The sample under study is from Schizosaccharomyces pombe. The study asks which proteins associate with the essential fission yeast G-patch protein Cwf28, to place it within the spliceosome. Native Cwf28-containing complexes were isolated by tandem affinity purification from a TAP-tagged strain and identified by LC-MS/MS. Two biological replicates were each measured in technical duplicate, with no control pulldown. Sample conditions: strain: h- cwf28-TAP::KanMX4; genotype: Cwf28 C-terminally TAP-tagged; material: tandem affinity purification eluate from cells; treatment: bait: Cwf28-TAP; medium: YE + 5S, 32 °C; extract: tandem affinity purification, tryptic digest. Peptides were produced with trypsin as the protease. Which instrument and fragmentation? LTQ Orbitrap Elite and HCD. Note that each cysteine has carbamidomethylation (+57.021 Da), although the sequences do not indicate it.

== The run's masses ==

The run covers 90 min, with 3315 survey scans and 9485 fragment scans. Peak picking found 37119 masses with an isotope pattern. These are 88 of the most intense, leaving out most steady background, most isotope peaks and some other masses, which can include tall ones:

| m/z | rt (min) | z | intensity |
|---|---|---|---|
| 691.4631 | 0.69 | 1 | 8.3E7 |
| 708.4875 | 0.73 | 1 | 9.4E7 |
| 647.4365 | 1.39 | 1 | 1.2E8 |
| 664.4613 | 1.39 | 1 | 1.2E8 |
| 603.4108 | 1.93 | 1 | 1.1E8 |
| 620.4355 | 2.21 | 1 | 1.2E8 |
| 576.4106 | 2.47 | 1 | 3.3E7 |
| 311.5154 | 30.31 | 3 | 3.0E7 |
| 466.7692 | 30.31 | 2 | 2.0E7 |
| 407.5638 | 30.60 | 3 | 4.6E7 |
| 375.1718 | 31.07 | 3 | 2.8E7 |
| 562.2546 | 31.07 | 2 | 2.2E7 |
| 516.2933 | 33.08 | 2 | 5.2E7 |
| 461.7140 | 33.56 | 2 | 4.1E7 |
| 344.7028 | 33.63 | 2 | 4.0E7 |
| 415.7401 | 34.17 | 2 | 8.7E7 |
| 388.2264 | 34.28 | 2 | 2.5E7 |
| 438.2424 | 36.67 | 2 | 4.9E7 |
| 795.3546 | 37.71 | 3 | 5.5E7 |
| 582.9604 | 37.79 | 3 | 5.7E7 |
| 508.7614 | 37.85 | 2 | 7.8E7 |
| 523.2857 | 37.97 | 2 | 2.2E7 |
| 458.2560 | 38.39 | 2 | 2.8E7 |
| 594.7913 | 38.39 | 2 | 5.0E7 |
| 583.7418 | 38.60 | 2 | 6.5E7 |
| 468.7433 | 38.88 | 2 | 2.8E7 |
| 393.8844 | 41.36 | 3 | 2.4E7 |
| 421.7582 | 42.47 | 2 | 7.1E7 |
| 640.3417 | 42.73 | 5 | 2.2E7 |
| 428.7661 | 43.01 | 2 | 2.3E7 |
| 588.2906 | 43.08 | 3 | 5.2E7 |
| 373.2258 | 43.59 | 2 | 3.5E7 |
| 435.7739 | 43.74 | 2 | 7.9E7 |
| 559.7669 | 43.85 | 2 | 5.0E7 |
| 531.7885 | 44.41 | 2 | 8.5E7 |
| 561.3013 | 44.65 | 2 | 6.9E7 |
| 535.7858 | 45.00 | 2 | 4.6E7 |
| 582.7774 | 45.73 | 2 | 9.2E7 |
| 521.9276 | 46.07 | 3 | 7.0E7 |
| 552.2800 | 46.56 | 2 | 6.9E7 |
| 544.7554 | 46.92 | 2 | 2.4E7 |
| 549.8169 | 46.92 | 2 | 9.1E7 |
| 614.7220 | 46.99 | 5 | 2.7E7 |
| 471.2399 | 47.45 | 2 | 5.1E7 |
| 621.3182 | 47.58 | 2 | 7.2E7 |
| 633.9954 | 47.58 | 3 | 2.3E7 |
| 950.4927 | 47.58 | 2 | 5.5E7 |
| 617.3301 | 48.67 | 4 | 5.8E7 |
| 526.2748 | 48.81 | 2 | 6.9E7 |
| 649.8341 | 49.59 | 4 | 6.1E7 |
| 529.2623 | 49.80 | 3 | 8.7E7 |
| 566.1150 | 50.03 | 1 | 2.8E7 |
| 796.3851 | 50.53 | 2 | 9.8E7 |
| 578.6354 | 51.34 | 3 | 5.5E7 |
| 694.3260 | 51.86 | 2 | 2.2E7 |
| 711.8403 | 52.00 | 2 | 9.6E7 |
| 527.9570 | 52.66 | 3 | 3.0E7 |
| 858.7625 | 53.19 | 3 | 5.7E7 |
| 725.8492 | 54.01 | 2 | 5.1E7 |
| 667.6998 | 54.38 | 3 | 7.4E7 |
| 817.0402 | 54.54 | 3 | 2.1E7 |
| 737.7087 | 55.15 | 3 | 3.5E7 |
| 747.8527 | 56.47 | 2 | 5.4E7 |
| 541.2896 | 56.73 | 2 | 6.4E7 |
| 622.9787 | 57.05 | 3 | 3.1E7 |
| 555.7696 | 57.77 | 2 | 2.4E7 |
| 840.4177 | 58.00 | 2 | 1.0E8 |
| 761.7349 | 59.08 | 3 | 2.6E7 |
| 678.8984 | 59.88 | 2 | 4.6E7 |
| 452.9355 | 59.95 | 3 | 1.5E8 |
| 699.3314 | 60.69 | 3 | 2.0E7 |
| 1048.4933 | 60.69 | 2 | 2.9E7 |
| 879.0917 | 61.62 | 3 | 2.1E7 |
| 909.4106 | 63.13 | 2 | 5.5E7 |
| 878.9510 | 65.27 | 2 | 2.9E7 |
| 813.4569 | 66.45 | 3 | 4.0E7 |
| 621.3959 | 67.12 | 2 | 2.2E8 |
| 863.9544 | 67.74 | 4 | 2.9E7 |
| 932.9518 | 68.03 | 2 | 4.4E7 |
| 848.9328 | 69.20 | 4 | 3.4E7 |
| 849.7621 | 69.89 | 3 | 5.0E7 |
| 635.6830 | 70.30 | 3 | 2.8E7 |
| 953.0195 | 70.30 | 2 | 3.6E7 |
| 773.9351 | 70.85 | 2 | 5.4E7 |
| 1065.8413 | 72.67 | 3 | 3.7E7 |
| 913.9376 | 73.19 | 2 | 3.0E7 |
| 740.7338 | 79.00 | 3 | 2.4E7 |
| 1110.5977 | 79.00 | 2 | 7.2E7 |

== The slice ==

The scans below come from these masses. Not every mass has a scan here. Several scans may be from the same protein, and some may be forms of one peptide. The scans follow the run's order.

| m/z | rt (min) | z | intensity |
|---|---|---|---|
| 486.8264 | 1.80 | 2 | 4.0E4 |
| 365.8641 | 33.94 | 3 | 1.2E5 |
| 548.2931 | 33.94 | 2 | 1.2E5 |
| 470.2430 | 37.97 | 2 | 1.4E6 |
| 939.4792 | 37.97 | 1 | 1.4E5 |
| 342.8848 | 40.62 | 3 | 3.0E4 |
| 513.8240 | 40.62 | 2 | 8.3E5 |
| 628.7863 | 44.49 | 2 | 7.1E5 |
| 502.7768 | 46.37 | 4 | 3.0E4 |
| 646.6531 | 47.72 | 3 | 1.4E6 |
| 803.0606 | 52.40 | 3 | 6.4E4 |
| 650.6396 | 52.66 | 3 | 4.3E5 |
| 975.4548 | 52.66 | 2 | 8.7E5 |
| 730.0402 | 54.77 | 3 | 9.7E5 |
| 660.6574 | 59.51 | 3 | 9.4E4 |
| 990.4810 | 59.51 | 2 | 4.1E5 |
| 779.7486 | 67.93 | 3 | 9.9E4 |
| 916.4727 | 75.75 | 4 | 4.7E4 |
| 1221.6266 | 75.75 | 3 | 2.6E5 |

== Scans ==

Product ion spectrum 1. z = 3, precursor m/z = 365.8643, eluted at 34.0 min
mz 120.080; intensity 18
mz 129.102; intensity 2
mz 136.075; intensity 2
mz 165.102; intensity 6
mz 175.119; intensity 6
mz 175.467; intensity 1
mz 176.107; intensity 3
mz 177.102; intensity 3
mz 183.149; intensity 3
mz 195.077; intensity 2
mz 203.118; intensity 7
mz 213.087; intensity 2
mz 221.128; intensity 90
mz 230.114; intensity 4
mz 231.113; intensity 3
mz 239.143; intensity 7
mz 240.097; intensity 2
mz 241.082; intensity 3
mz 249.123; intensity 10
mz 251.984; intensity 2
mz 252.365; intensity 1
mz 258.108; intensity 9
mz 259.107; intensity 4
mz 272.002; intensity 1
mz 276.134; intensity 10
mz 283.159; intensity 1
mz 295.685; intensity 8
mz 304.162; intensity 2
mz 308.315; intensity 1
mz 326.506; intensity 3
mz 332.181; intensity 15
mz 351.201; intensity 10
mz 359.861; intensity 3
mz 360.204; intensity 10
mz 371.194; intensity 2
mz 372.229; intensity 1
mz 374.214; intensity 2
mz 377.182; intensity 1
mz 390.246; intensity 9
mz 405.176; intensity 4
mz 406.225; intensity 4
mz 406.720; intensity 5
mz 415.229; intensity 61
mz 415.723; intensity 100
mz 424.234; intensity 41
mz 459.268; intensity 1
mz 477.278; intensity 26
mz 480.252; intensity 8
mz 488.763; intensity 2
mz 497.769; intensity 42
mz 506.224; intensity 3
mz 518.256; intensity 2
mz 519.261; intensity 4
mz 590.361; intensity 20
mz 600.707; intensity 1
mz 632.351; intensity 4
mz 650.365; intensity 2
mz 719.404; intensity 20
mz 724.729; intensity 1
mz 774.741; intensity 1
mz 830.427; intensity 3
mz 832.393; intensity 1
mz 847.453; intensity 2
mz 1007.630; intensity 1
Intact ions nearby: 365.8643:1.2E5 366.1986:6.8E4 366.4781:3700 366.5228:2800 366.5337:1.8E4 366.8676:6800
Proposed sequence: TFQELSSKR 99%
From: Pre-mRNA-processing factor 19 (prp19, O14011)
Fragment assignments: F immonium 120.080; y1 175.119; a2 221.128; int. QE-CO 230.114; b2-H2O 231.113; y4^2+ 239.143; int. QE-H2O 240.097; b2 249.123; int. QE 258.108; int. FQ 276.134; y7^3+ 283.159; y5^2+ 295.685; y8^3+ 332.181; y6-H2O^2+ 351.201; prec-H2O^3+ 359.861; y6^2+ 360.204; int. QEL 371.194; b3 377.182; y3 390.246; int. FQE 405.176; y7-H2O^2+ 415.229; y7-NH3^2+ 415.723; y7^2+ 424.234; y4-H2O 459.268; y4 477.278; y8-H2O^2+ 488.763; y8^2+ 497.769; b4 506.224; y5 590.361; y6 719.404

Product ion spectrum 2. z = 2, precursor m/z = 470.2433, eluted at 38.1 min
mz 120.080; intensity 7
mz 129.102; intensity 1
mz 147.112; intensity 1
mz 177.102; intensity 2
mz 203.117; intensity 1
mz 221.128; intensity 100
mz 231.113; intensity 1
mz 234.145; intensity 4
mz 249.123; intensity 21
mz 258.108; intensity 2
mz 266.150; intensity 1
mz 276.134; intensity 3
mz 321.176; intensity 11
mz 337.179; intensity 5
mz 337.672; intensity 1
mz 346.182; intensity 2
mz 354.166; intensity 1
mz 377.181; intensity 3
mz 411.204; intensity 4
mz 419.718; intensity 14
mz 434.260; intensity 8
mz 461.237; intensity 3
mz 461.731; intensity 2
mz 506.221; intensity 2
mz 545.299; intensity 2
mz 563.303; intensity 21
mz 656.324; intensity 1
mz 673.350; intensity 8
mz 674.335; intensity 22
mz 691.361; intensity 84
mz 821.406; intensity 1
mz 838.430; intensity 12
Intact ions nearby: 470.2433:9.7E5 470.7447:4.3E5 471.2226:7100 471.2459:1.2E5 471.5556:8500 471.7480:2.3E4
Against scan 1, this peptide measures about 156.10 Da lighter. Shared peaks include that scan's b2, b3 and b4. Moved by the same mass, divided by the ion's charge: that scan's y3 to 234.145 (y2 here), y4 to 321.176 (y3 here), y5 to 434.260 (y4 here), y6 to 563.303 (y5 here), y7^2+ to 346.182 (y6^2+ here).
Proposed sequence: TFQELSSK 99%
From: Pre-mRNA-processing factor 19 (prp19, O14011)
Fragment assignments: F immonium 120.080; y1-H2O 129.102; y1 147.112; a2 221.128; b2-H2O 231.113; y2 234.145; b2 249.123; int. QE 258.108; int. FQ 276.134; y3 321.176; y6-H2O^2+ 337.179; y6-NH3^2+ 337.672; y6^2+ 346.182; b3 377.181; y7-NH3^2+ 411.204; y7^2+ 419.718; y4 434.260; prec-H2O^2+ 461.237; prec-NH3^2+ 461.731; b4 506.221; y5 563.303; y6-H2O 673.350; y6-NH3 674.335; y6 691.361; y7-NH3 821.406; y7 838.430

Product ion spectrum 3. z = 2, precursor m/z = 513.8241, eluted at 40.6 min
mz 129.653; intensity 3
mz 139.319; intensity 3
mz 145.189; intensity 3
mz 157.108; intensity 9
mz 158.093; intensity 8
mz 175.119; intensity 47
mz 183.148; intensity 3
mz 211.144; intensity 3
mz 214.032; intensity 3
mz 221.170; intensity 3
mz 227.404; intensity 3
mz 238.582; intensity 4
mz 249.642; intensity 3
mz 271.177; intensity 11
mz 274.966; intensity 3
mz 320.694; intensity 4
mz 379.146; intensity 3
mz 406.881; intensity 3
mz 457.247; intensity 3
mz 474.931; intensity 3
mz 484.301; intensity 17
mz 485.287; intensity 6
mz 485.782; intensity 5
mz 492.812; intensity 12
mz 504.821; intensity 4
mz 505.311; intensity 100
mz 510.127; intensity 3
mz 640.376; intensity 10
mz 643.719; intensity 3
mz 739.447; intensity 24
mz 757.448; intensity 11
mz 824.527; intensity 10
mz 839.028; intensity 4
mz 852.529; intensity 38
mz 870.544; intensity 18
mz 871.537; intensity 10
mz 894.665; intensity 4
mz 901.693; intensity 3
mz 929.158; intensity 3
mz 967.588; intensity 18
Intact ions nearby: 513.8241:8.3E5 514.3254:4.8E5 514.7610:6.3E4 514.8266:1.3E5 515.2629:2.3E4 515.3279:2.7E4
Proposed sequence: RLIEQVIR 98%
From: Pre-mRNA-processing factor 19 (prp19, O14011)
Fragment assignments: y1-H2O 157.108; y1-NH3 158.093; y1 175.119; y2-NH3 271.177; b5^2+ 320.694; prec-H2O^2+ 504.821; prec-NH3^2+ 505.311; b5 640.376; b6 739.447; y6 757.448; b7 852.529; y7 870.544

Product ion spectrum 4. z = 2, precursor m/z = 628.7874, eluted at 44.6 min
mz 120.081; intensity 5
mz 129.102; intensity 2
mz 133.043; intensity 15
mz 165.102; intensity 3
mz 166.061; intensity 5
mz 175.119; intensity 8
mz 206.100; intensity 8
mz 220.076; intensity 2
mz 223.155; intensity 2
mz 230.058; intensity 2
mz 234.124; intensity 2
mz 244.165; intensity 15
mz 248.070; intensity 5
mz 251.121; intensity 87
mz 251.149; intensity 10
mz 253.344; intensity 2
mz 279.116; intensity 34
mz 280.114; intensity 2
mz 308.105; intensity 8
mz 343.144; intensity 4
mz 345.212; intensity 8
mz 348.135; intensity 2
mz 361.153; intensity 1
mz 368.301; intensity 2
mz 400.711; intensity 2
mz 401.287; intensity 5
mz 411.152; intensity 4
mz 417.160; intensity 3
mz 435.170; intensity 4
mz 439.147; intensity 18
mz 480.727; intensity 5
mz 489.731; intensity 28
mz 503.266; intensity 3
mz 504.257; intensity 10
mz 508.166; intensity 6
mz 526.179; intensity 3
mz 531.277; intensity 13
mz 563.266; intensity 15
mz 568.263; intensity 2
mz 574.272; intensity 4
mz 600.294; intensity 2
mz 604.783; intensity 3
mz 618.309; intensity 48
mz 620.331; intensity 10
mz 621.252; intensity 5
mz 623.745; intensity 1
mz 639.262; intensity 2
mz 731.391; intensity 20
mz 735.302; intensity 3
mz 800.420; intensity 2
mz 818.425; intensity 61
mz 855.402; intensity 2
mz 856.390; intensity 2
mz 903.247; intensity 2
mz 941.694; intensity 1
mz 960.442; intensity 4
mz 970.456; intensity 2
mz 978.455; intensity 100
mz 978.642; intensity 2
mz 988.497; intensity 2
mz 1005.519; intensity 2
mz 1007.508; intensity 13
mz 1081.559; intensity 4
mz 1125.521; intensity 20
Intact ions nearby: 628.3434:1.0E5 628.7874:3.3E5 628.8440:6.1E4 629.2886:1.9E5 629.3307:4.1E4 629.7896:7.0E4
Proposed sequence: MFCSISGETPK 99%
From: Pre-mRNA-processing factor 19 (prp19, O14011)
Fragment assignments: F immonium 120.081; y1-H2O 129.102; C(cam) immonium 133.043; int. CS-CO 220.076; int. CS-H2O 230.058; y2 244.165; int. CS 248.070; a2 251.121; b2 279.116; int. FC 308.105; int. CSI-H2O 343.144; y3 345.212; int. CSI 361.153; y8-H2O^2+ 400.711; a3 411.152; b3 439.147; y9-H2O^2+ 480.727; y9^2+ 489.731; b4-H2O 508.166; b4 526.179; y5 531.277; y10^2+ 563.266; y6-H2O 600.294; y6 618.309; b5-H2O 621.252; b5 639.262; y7 731.391; y8-H2O 800.420; y8 818.425; y9-H2O 960.442; y9 978.455; y10 1125.521

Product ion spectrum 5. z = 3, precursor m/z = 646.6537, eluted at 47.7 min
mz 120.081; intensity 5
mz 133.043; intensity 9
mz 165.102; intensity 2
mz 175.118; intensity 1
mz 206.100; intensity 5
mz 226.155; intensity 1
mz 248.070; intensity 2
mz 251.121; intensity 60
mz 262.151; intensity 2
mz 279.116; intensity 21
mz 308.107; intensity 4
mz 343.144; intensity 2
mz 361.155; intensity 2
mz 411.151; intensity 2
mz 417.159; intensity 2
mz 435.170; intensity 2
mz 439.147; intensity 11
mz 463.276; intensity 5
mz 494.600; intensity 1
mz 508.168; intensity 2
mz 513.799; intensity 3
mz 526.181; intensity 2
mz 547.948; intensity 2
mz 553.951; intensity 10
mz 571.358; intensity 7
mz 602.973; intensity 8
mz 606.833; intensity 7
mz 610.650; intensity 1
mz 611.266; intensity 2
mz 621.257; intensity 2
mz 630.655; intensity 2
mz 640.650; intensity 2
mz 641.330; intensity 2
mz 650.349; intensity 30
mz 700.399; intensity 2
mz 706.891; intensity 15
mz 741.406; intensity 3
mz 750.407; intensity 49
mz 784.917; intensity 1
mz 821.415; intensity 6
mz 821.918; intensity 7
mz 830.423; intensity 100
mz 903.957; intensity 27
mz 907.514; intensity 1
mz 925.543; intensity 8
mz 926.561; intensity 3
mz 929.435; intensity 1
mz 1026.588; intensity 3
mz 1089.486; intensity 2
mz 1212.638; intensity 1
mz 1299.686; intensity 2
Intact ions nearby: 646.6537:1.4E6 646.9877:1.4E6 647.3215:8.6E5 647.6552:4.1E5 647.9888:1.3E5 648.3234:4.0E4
Relative to scan 4, the neutral mass is about 681.38 Da heavier. Shared peaks include that scan's b2, b3 and b4. Shifted by that mass, divided by the ion's charge: scan 4's y2 to 925.543 (y8 here), y3 to 1026.588 (y9 here), y6 to 1299.686 (y12 here), y9^2+ to 830.423 (y15^2+ here), y10^2+ to 903.957 (y16^2+ here).
Proposed sequence: MFCSISGETPKEPVISR 99%
From: Pre-mRNA-processing factor 19 (prp19, O14011)
Fragment assignments: F immonium 120.081; C(cam) immonium 133.043; y1 175.118; int. PK 226.155; int. CS 248.070; a2 251.121; y2 262.151; b2 279.116; int. FC 308.107; int. CSI-H2O 343.144; int. CSI 361.155; a3 411.151; b3 439.147; y8^2+ 463.276; b4-H2O 508.168; y9^2+ 513.799; b4 526.181; y15^3+ 553.951; y5 571.358; y16^3+ 602.973; y11^2+ 606.833; b11-NH3^2+ 611.266; b5-H2O 621.257; prec-H2O^3+ 640.650; y12^2+ 650.349; y6 700.399; y13^2+ 706.891; y14-H2O^2+ 741.406; y14^2+ 750.407; y15-H2O^2+ 821.415; y15-H2O^2+ iso1 821.918; y15^2+ 830.423; y16^2+ 903.957; y8 925.543; y9 1026.588; y12 1299.686

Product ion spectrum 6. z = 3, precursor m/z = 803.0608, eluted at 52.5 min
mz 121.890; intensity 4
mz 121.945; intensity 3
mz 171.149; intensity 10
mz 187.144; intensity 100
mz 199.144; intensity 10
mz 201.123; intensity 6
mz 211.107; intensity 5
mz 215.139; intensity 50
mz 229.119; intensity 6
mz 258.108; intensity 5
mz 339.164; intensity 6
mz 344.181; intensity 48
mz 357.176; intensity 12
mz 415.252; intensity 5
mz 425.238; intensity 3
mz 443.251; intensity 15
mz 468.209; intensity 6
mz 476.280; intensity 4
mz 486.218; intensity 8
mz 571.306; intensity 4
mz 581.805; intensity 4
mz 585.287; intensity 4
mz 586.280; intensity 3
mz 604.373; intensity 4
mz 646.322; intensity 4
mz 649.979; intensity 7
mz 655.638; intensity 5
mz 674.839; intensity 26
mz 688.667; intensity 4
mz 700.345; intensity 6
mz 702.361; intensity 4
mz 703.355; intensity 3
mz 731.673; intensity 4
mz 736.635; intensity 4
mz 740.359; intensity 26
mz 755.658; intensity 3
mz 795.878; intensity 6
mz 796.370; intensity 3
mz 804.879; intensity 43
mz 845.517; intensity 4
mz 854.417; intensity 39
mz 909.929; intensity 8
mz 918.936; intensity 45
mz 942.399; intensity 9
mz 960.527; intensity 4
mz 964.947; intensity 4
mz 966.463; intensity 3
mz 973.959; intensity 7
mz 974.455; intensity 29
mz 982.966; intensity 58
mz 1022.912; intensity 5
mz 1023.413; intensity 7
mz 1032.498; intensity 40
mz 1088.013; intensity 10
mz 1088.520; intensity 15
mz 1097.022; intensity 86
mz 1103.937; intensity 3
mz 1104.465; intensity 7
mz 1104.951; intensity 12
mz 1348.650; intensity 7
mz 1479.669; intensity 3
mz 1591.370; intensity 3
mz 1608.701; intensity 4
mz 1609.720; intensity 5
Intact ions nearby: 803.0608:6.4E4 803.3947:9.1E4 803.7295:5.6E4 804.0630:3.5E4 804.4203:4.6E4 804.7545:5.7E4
Proposed sequence: TIEVQEVEMGESDDQLKTSLR 99%
From: Pre-mRNA-processing factor 19 (prp19, O14011)
Fragment assignments: a2 187.144; int. SL 201.123; int. EV-H2O 211.107; b2 215.139; int. EV 229.119; int. QE 258.108; int. EVQ-H2O 339.164; b3 344.181; int. EVQ 357.176; a4 415.252; b4-H2O 425.238; b4 443.251; y4 476.280; int. EVQE 486.218; b5 571.306; y10^2+ 581.805; y5 604.373; y11^2+ 646.322; y12^2+ 674.839; y18^3+ 688.667; b6 700.345; y13^2+ 740.359; y14-H2O^2+ 795.878; y14-NH3^2+ 796.370; y14^2+ 804.879; y7 845.517; y15^2+ 854.417; y16-H2O^2+ 909.929; y16^2+ 918.936; b17^2+ 966.463; y17-H2O^2+ 973.959; y17-NH3^2+ 974.455; y17^2+ 982.966; y18^2+ 1032.498; y19-H2O^2+ 1088.013; y19-NH3^2+ 1088.520; y19^2+ 1097.022; y12 1348.650

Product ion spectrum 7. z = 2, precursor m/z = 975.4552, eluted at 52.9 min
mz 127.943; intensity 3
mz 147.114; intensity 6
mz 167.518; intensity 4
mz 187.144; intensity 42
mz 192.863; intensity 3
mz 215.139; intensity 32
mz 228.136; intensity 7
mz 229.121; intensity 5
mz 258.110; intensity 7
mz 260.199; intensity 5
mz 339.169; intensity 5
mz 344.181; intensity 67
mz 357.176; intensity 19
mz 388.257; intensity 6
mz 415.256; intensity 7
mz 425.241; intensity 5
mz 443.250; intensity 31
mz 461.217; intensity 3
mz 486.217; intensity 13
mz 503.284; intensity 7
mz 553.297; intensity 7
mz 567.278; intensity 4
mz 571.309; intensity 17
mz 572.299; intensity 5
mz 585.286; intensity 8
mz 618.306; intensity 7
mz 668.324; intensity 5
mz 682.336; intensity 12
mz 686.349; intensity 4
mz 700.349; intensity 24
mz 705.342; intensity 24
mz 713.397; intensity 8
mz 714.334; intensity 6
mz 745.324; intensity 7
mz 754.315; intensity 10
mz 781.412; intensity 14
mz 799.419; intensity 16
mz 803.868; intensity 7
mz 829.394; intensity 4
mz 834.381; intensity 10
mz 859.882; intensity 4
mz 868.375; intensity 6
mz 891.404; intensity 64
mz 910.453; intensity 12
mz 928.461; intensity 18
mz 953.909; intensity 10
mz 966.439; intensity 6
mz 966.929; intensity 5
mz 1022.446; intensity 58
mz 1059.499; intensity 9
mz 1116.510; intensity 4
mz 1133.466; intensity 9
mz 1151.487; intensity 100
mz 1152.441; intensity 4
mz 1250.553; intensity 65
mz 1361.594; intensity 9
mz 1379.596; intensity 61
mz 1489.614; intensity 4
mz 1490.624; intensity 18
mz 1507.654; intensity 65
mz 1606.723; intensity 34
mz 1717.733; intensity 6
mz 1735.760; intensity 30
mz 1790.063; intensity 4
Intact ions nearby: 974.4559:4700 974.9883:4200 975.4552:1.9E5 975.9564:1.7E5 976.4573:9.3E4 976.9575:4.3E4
Relative to scan 6, this peptide measures about 457.26 Da lighter. Shared peaks include scan 6's b2, b3, b4, b5 and b6. Shifted by that mass, divided by the ion's charge: scan 6's y5 to 147.114 (y1 here), y7 to 388.257 (y3 here), y12 to 891.404 (y8 here), y18^2+ to 803.868 (y14^2+ here).
Proposed sequence: TIEVQEVEMGESDDQLK 99%
From: Pre-mRNA-processing factor 19 (prp19, O14011)
Fragment assignments: y1 147.114; a2 187.144; b2 215.139; int. VQ 228.136; int. QE 258.110; y2 260.199; int. EVQ-H2O 339.169; b3 344.181; int. EVQ 357.176; y3 388.257; a4 415.256; b4-H2O 425.241; b4 443.250; int. EVQE 486.217; y4 503.284; b5-H2O 553.297; b5 571.309; y5 618.306; b6-H2O 682.336; b6 700.349; y6 705.342; y13-H2O^2+ 745.324; b7-H2O 781.412; b7 799.419; y14^2+ 803.868; y7 834.381; y15-NH3^2+ 859.882; y8 891.404; b8-H2O 910.453; b8 928.461; prec-H2O^2+ 966.439; prec-NH3^2+ 966.929; y9 1022.446; b9 1059.499; b10 1116.510; y10-H2O 1133.466; y10 1151.487; y11 1250.553; y12-H2O 1361.594; y12 1379.596; y13-NH3 1490.624; y13 1507.654; y14 1606.723; y15 1735.760

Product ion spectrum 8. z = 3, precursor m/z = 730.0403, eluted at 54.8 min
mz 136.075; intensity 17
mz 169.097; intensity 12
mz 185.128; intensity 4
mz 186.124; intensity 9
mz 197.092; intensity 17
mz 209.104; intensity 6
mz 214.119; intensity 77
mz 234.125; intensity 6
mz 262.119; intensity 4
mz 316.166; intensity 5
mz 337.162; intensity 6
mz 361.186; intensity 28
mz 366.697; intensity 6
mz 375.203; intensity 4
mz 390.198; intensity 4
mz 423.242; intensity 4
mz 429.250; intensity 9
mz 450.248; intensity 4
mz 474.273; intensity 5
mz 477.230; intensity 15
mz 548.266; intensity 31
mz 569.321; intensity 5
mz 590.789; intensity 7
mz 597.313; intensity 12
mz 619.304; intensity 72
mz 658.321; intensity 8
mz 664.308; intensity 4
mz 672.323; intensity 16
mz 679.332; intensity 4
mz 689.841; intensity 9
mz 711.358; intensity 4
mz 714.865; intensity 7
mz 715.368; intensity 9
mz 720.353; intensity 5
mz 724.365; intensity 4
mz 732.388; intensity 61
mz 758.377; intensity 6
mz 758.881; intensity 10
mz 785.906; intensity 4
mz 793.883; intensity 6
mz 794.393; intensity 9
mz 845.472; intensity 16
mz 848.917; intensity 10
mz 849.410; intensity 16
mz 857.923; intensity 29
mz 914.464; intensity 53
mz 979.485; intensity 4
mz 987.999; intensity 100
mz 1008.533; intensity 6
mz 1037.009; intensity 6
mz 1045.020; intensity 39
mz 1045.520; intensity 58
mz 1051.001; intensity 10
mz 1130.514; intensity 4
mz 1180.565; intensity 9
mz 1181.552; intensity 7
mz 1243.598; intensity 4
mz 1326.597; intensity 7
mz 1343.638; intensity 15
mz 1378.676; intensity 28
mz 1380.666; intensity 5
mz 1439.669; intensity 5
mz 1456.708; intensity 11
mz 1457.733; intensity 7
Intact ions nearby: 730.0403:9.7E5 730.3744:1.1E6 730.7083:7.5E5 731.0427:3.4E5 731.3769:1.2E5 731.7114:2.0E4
Proposed sequence: VNFLQAHPSGEYLLAASNEK 99%
From: Pre-mRNA-processing factor 19 (prp19, O14011)
Fragment assignments: Y immonium 136.075; int. LA 185.128; a2 186.124; b2-NH3 197.092; int. AH 209.104; b2 214.119; int. NF-CO 234.125; int. NF 262.119; int. QAH 337.162; b3 361.186; y7^2+ 366.697; int. NFL 375.203; y3 390.198; y8^2+ 423.242; int. LQAH 450.248; b4 474.273; y4 477.230; y5 548.266; b11^2+ 590.789; y6 619.304; b12^2+ 672.323; y13^2+ 689.841; y7-NH3 715.368; b13-NH3^2+ 720.353; prec-NH3^3+ 724.365; y7 732.388; y14^2+ 758.377; y14^2+ iso1 758.881; y8 845.472; y16-H2O^2+ 848.917; y16-NH3^2+ 849.410; y16^2+ 857.923; y17^2+ 914.464; y18-NH3^2+ 979.485; y18^2+ 987.999; y9 1008.533; y19^2+ 1045.020; y19^2+ iso1 1045.520; b11 1180.565; b12 1343.638; y13 1378.676; b13 1456.708

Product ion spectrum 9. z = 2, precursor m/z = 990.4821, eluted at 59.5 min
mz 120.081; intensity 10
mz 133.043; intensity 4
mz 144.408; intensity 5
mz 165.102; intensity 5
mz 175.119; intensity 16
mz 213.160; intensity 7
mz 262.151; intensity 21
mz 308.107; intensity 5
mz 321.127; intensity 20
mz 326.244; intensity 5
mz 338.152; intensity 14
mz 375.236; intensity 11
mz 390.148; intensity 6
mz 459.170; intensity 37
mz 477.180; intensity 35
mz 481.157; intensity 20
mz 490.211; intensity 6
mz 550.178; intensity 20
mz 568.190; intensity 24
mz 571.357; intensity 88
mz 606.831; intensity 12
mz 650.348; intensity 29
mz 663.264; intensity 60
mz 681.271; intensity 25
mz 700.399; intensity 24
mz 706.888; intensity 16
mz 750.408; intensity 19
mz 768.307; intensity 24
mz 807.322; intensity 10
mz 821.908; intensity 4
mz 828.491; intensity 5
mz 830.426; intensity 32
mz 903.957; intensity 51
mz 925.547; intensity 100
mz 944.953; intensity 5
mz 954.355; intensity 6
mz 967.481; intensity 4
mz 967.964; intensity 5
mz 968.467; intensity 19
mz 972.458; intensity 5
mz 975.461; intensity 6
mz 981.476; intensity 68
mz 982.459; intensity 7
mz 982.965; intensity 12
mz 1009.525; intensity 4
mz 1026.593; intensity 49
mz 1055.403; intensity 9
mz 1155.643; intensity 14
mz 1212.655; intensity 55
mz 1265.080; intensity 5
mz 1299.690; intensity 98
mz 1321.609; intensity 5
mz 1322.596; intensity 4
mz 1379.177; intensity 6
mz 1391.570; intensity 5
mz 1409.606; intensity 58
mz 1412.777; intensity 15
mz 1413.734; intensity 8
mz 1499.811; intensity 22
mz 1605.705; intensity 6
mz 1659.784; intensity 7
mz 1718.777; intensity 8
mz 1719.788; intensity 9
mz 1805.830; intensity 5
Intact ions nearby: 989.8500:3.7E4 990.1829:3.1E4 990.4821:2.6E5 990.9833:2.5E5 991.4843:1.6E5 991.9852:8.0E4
Compared with scan 5, the neutral mass is about 42.01 Da heavier. The peaks in common include scan 5's y9, y11^2+, y12, y12^2+, y13^2+, y14^2+, y15^2+ and y16^2+. Shifted by that mass: scan 5's b2 to 321.127, b3 to 481.157, b4 to 568.190.
Proposed sequence: [Acetyl]-MFCSISGETPKEPVISR 99%
From: Pre-mRNA-processing factor 19 (prp19, O14011)
Fragment assignments: F immonium 120.081; C(cam) immonium 133.043; y1 175.119; int. VI 213.160; y2 262.151; int. FC 308.107; b2 321.127; y3 375.236; b3 481.157; b4-H2O 550.178; b4 568.190; y5 571.357; y11^2+ 606.831; y12^2+ 650.348; b5-H2O 663.264; b5 681.271; y6 700.399; y13^2+ 706.888; y14^2+ 750.408; b6 768.307; b7-H2O 807.322; y15-NH3^2+ 821.908; y7 828.491; y15^2+ 830.426; y16^2+ 903.957; y8 925.547; prec-H2O^2+ 981.476; y9 1026.593; y10 1155.643; y11 1212.655; y12 1299.690; b12 1409.606; y13 1412.777; y14 1499.811; b16 1805.830

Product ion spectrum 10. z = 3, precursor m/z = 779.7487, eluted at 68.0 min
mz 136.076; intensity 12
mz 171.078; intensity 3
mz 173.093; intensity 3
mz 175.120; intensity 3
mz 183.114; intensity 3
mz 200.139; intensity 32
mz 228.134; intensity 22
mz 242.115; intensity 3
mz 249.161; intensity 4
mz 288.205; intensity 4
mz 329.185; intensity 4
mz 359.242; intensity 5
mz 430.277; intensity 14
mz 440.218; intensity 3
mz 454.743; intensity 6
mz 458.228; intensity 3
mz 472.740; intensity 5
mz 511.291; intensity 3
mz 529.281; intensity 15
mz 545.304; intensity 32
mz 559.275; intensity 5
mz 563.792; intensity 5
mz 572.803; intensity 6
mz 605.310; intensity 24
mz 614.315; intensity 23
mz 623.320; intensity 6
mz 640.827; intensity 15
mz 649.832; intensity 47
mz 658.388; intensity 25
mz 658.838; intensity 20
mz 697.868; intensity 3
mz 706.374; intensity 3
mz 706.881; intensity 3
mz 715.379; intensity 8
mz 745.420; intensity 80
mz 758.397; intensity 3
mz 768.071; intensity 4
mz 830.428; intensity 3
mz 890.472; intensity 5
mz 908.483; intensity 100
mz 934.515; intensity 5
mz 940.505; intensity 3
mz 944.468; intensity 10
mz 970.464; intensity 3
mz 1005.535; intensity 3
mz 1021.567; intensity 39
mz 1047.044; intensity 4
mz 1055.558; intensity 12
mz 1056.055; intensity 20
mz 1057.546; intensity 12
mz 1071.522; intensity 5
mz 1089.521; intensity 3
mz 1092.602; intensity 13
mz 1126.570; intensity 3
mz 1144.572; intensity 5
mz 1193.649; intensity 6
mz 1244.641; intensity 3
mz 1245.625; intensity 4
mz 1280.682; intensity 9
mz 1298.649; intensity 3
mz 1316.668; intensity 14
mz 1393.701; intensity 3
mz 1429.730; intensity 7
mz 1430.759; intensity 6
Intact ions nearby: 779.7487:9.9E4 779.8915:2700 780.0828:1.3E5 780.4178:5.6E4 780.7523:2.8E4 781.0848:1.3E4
Proposed sequence: NLTETKQELSTALYSLDAALR 99%
From: Pre-mRNA-processing factor 19 (prp19, O14011)
Fragment assignments: Y immonium 136.076; int. TA 173.093; y1 175.120; a2 200.139; b2 228.134; y2 288.205; b3 329.185; y3 359.242; y4 430.277; b4-H2O 440.218; y8^2+ 454.743; b4 458.228; b8^2+ 472.740; y9^2+ 511.291; b9^2+ 529.281; y5 545.304; b5 559.275; b10-H2O^2+ 563.792; b10^2+ 572.803; b11-H2O^2+ 614.315; b11^2+ 623.320; b12-H2O^2+ 649.832; y6 658.388; b12^2+ 658.838; b13-H2O^2+ 706.374; b13-H2O^2+ iso1 706.881; b13^2+ 715.379; y7 745.420; y8-H2O 890.472; y8 908.483; y17^2+ 940.505; b8 944.468; y9 1021.567; y19-NH3^2+ 1047.044; y19^2+ 1055.558; y19^2+ iso1 1056.055; b9 1057.546; y10 1092.602; b10-H2O 1126.570; b10 1144.572; y11 1193.649; b11 1245.625; y12 1280.682; b12-H2O 1298.649; b12 1316.668; b13 1429.730

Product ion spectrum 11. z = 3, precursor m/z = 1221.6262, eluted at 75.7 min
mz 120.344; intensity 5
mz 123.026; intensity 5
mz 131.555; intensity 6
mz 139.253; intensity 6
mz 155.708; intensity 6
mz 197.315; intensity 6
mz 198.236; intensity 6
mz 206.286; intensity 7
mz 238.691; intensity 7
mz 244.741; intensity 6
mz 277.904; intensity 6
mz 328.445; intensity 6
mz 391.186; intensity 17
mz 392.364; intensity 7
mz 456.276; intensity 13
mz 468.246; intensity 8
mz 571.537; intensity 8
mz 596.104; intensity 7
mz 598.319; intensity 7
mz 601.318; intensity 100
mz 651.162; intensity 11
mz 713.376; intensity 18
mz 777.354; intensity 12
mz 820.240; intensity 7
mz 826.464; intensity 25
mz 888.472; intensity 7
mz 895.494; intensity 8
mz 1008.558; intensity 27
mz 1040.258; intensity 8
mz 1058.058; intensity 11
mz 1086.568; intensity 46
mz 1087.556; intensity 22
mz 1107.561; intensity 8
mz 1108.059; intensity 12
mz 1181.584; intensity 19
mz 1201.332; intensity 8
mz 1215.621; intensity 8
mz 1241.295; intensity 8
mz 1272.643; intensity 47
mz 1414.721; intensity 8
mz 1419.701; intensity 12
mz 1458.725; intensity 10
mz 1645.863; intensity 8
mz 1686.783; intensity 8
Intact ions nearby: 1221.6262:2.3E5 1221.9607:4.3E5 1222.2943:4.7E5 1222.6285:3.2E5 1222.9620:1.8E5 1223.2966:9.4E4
Proposed sequence: IAVATADAISIFEFPVSSSGLQSVGEPTSSIPIDEK 90%
From: Pre-mRNA-processing factor 19 (prp19, O14011)
Fragment assignments: y3 391.186; b5 456.276; y5 601.318; b8 713.376; b9 826.464; y8 888.472; b10-H2O 895.494; b11-H2O 1008.558; y10 1086.568; y22^2+ 1107.561; y22^2+ iso1 1108.059; y11 1215.621; y12 1272.643; y14 1458.725; b16 1645.863

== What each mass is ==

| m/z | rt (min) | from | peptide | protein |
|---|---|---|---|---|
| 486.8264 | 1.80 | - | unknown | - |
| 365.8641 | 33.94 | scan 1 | TFQELSSKR | prp19 |
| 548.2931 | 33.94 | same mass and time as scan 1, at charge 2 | TFQELSSKR | prp19 |
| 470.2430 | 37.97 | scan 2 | TFQELSSK | prp19 |
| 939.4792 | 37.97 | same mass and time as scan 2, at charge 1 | TFQELSSK | prp19 |
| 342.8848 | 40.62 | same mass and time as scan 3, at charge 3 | RLIEQVIR | prp19 |
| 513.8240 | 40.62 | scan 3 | RLIEQVIR | prp19 |
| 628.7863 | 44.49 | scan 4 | MFCSISGETPK | prp19 |
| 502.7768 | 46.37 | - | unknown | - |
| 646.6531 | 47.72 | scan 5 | MFCSISGETPKEPVISR | prp19 |
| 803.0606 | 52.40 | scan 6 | TIEVQEVEMGESDDQLKTSLR | prp19 |
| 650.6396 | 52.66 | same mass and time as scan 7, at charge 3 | TIEVQEVEMGESDDQLK | prp19 |
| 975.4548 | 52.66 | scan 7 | TIEVQEVEMGESDDQLK | prp19 |
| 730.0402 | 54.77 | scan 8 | VNFLQAHPSGEYLLAASNEK | prp19 |
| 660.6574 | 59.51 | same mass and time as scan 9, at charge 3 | [Acetyl]-MFCSISGETPKEPVISR | prp19 |
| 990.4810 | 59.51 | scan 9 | [Acetyl]-MFCSISGETPKEPVISR | prp19 |
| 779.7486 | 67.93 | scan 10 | NLTETKQELSTALYSLDAALR | prp19 |
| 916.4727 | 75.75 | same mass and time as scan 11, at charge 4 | IAVATADAISIFEFPVSSSGLQSVGEPTSSIPIDEK | prp19 |
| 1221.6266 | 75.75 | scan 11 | IAVATADAISIFEFPVSSSGLQSVGEPTSSIPIDEK | prp19 |

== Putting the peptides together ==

- Scans 1, 2, 3, 4, 5, 6, 7, 8, 9, 10 and 11: 10 peptides of Pre-mRNA-processing factor 19 (prp19, O14011). These scans cover residues 1-17, 26-33, 93-113, 143-163, 169-177 and 262-317 of its 488 residues.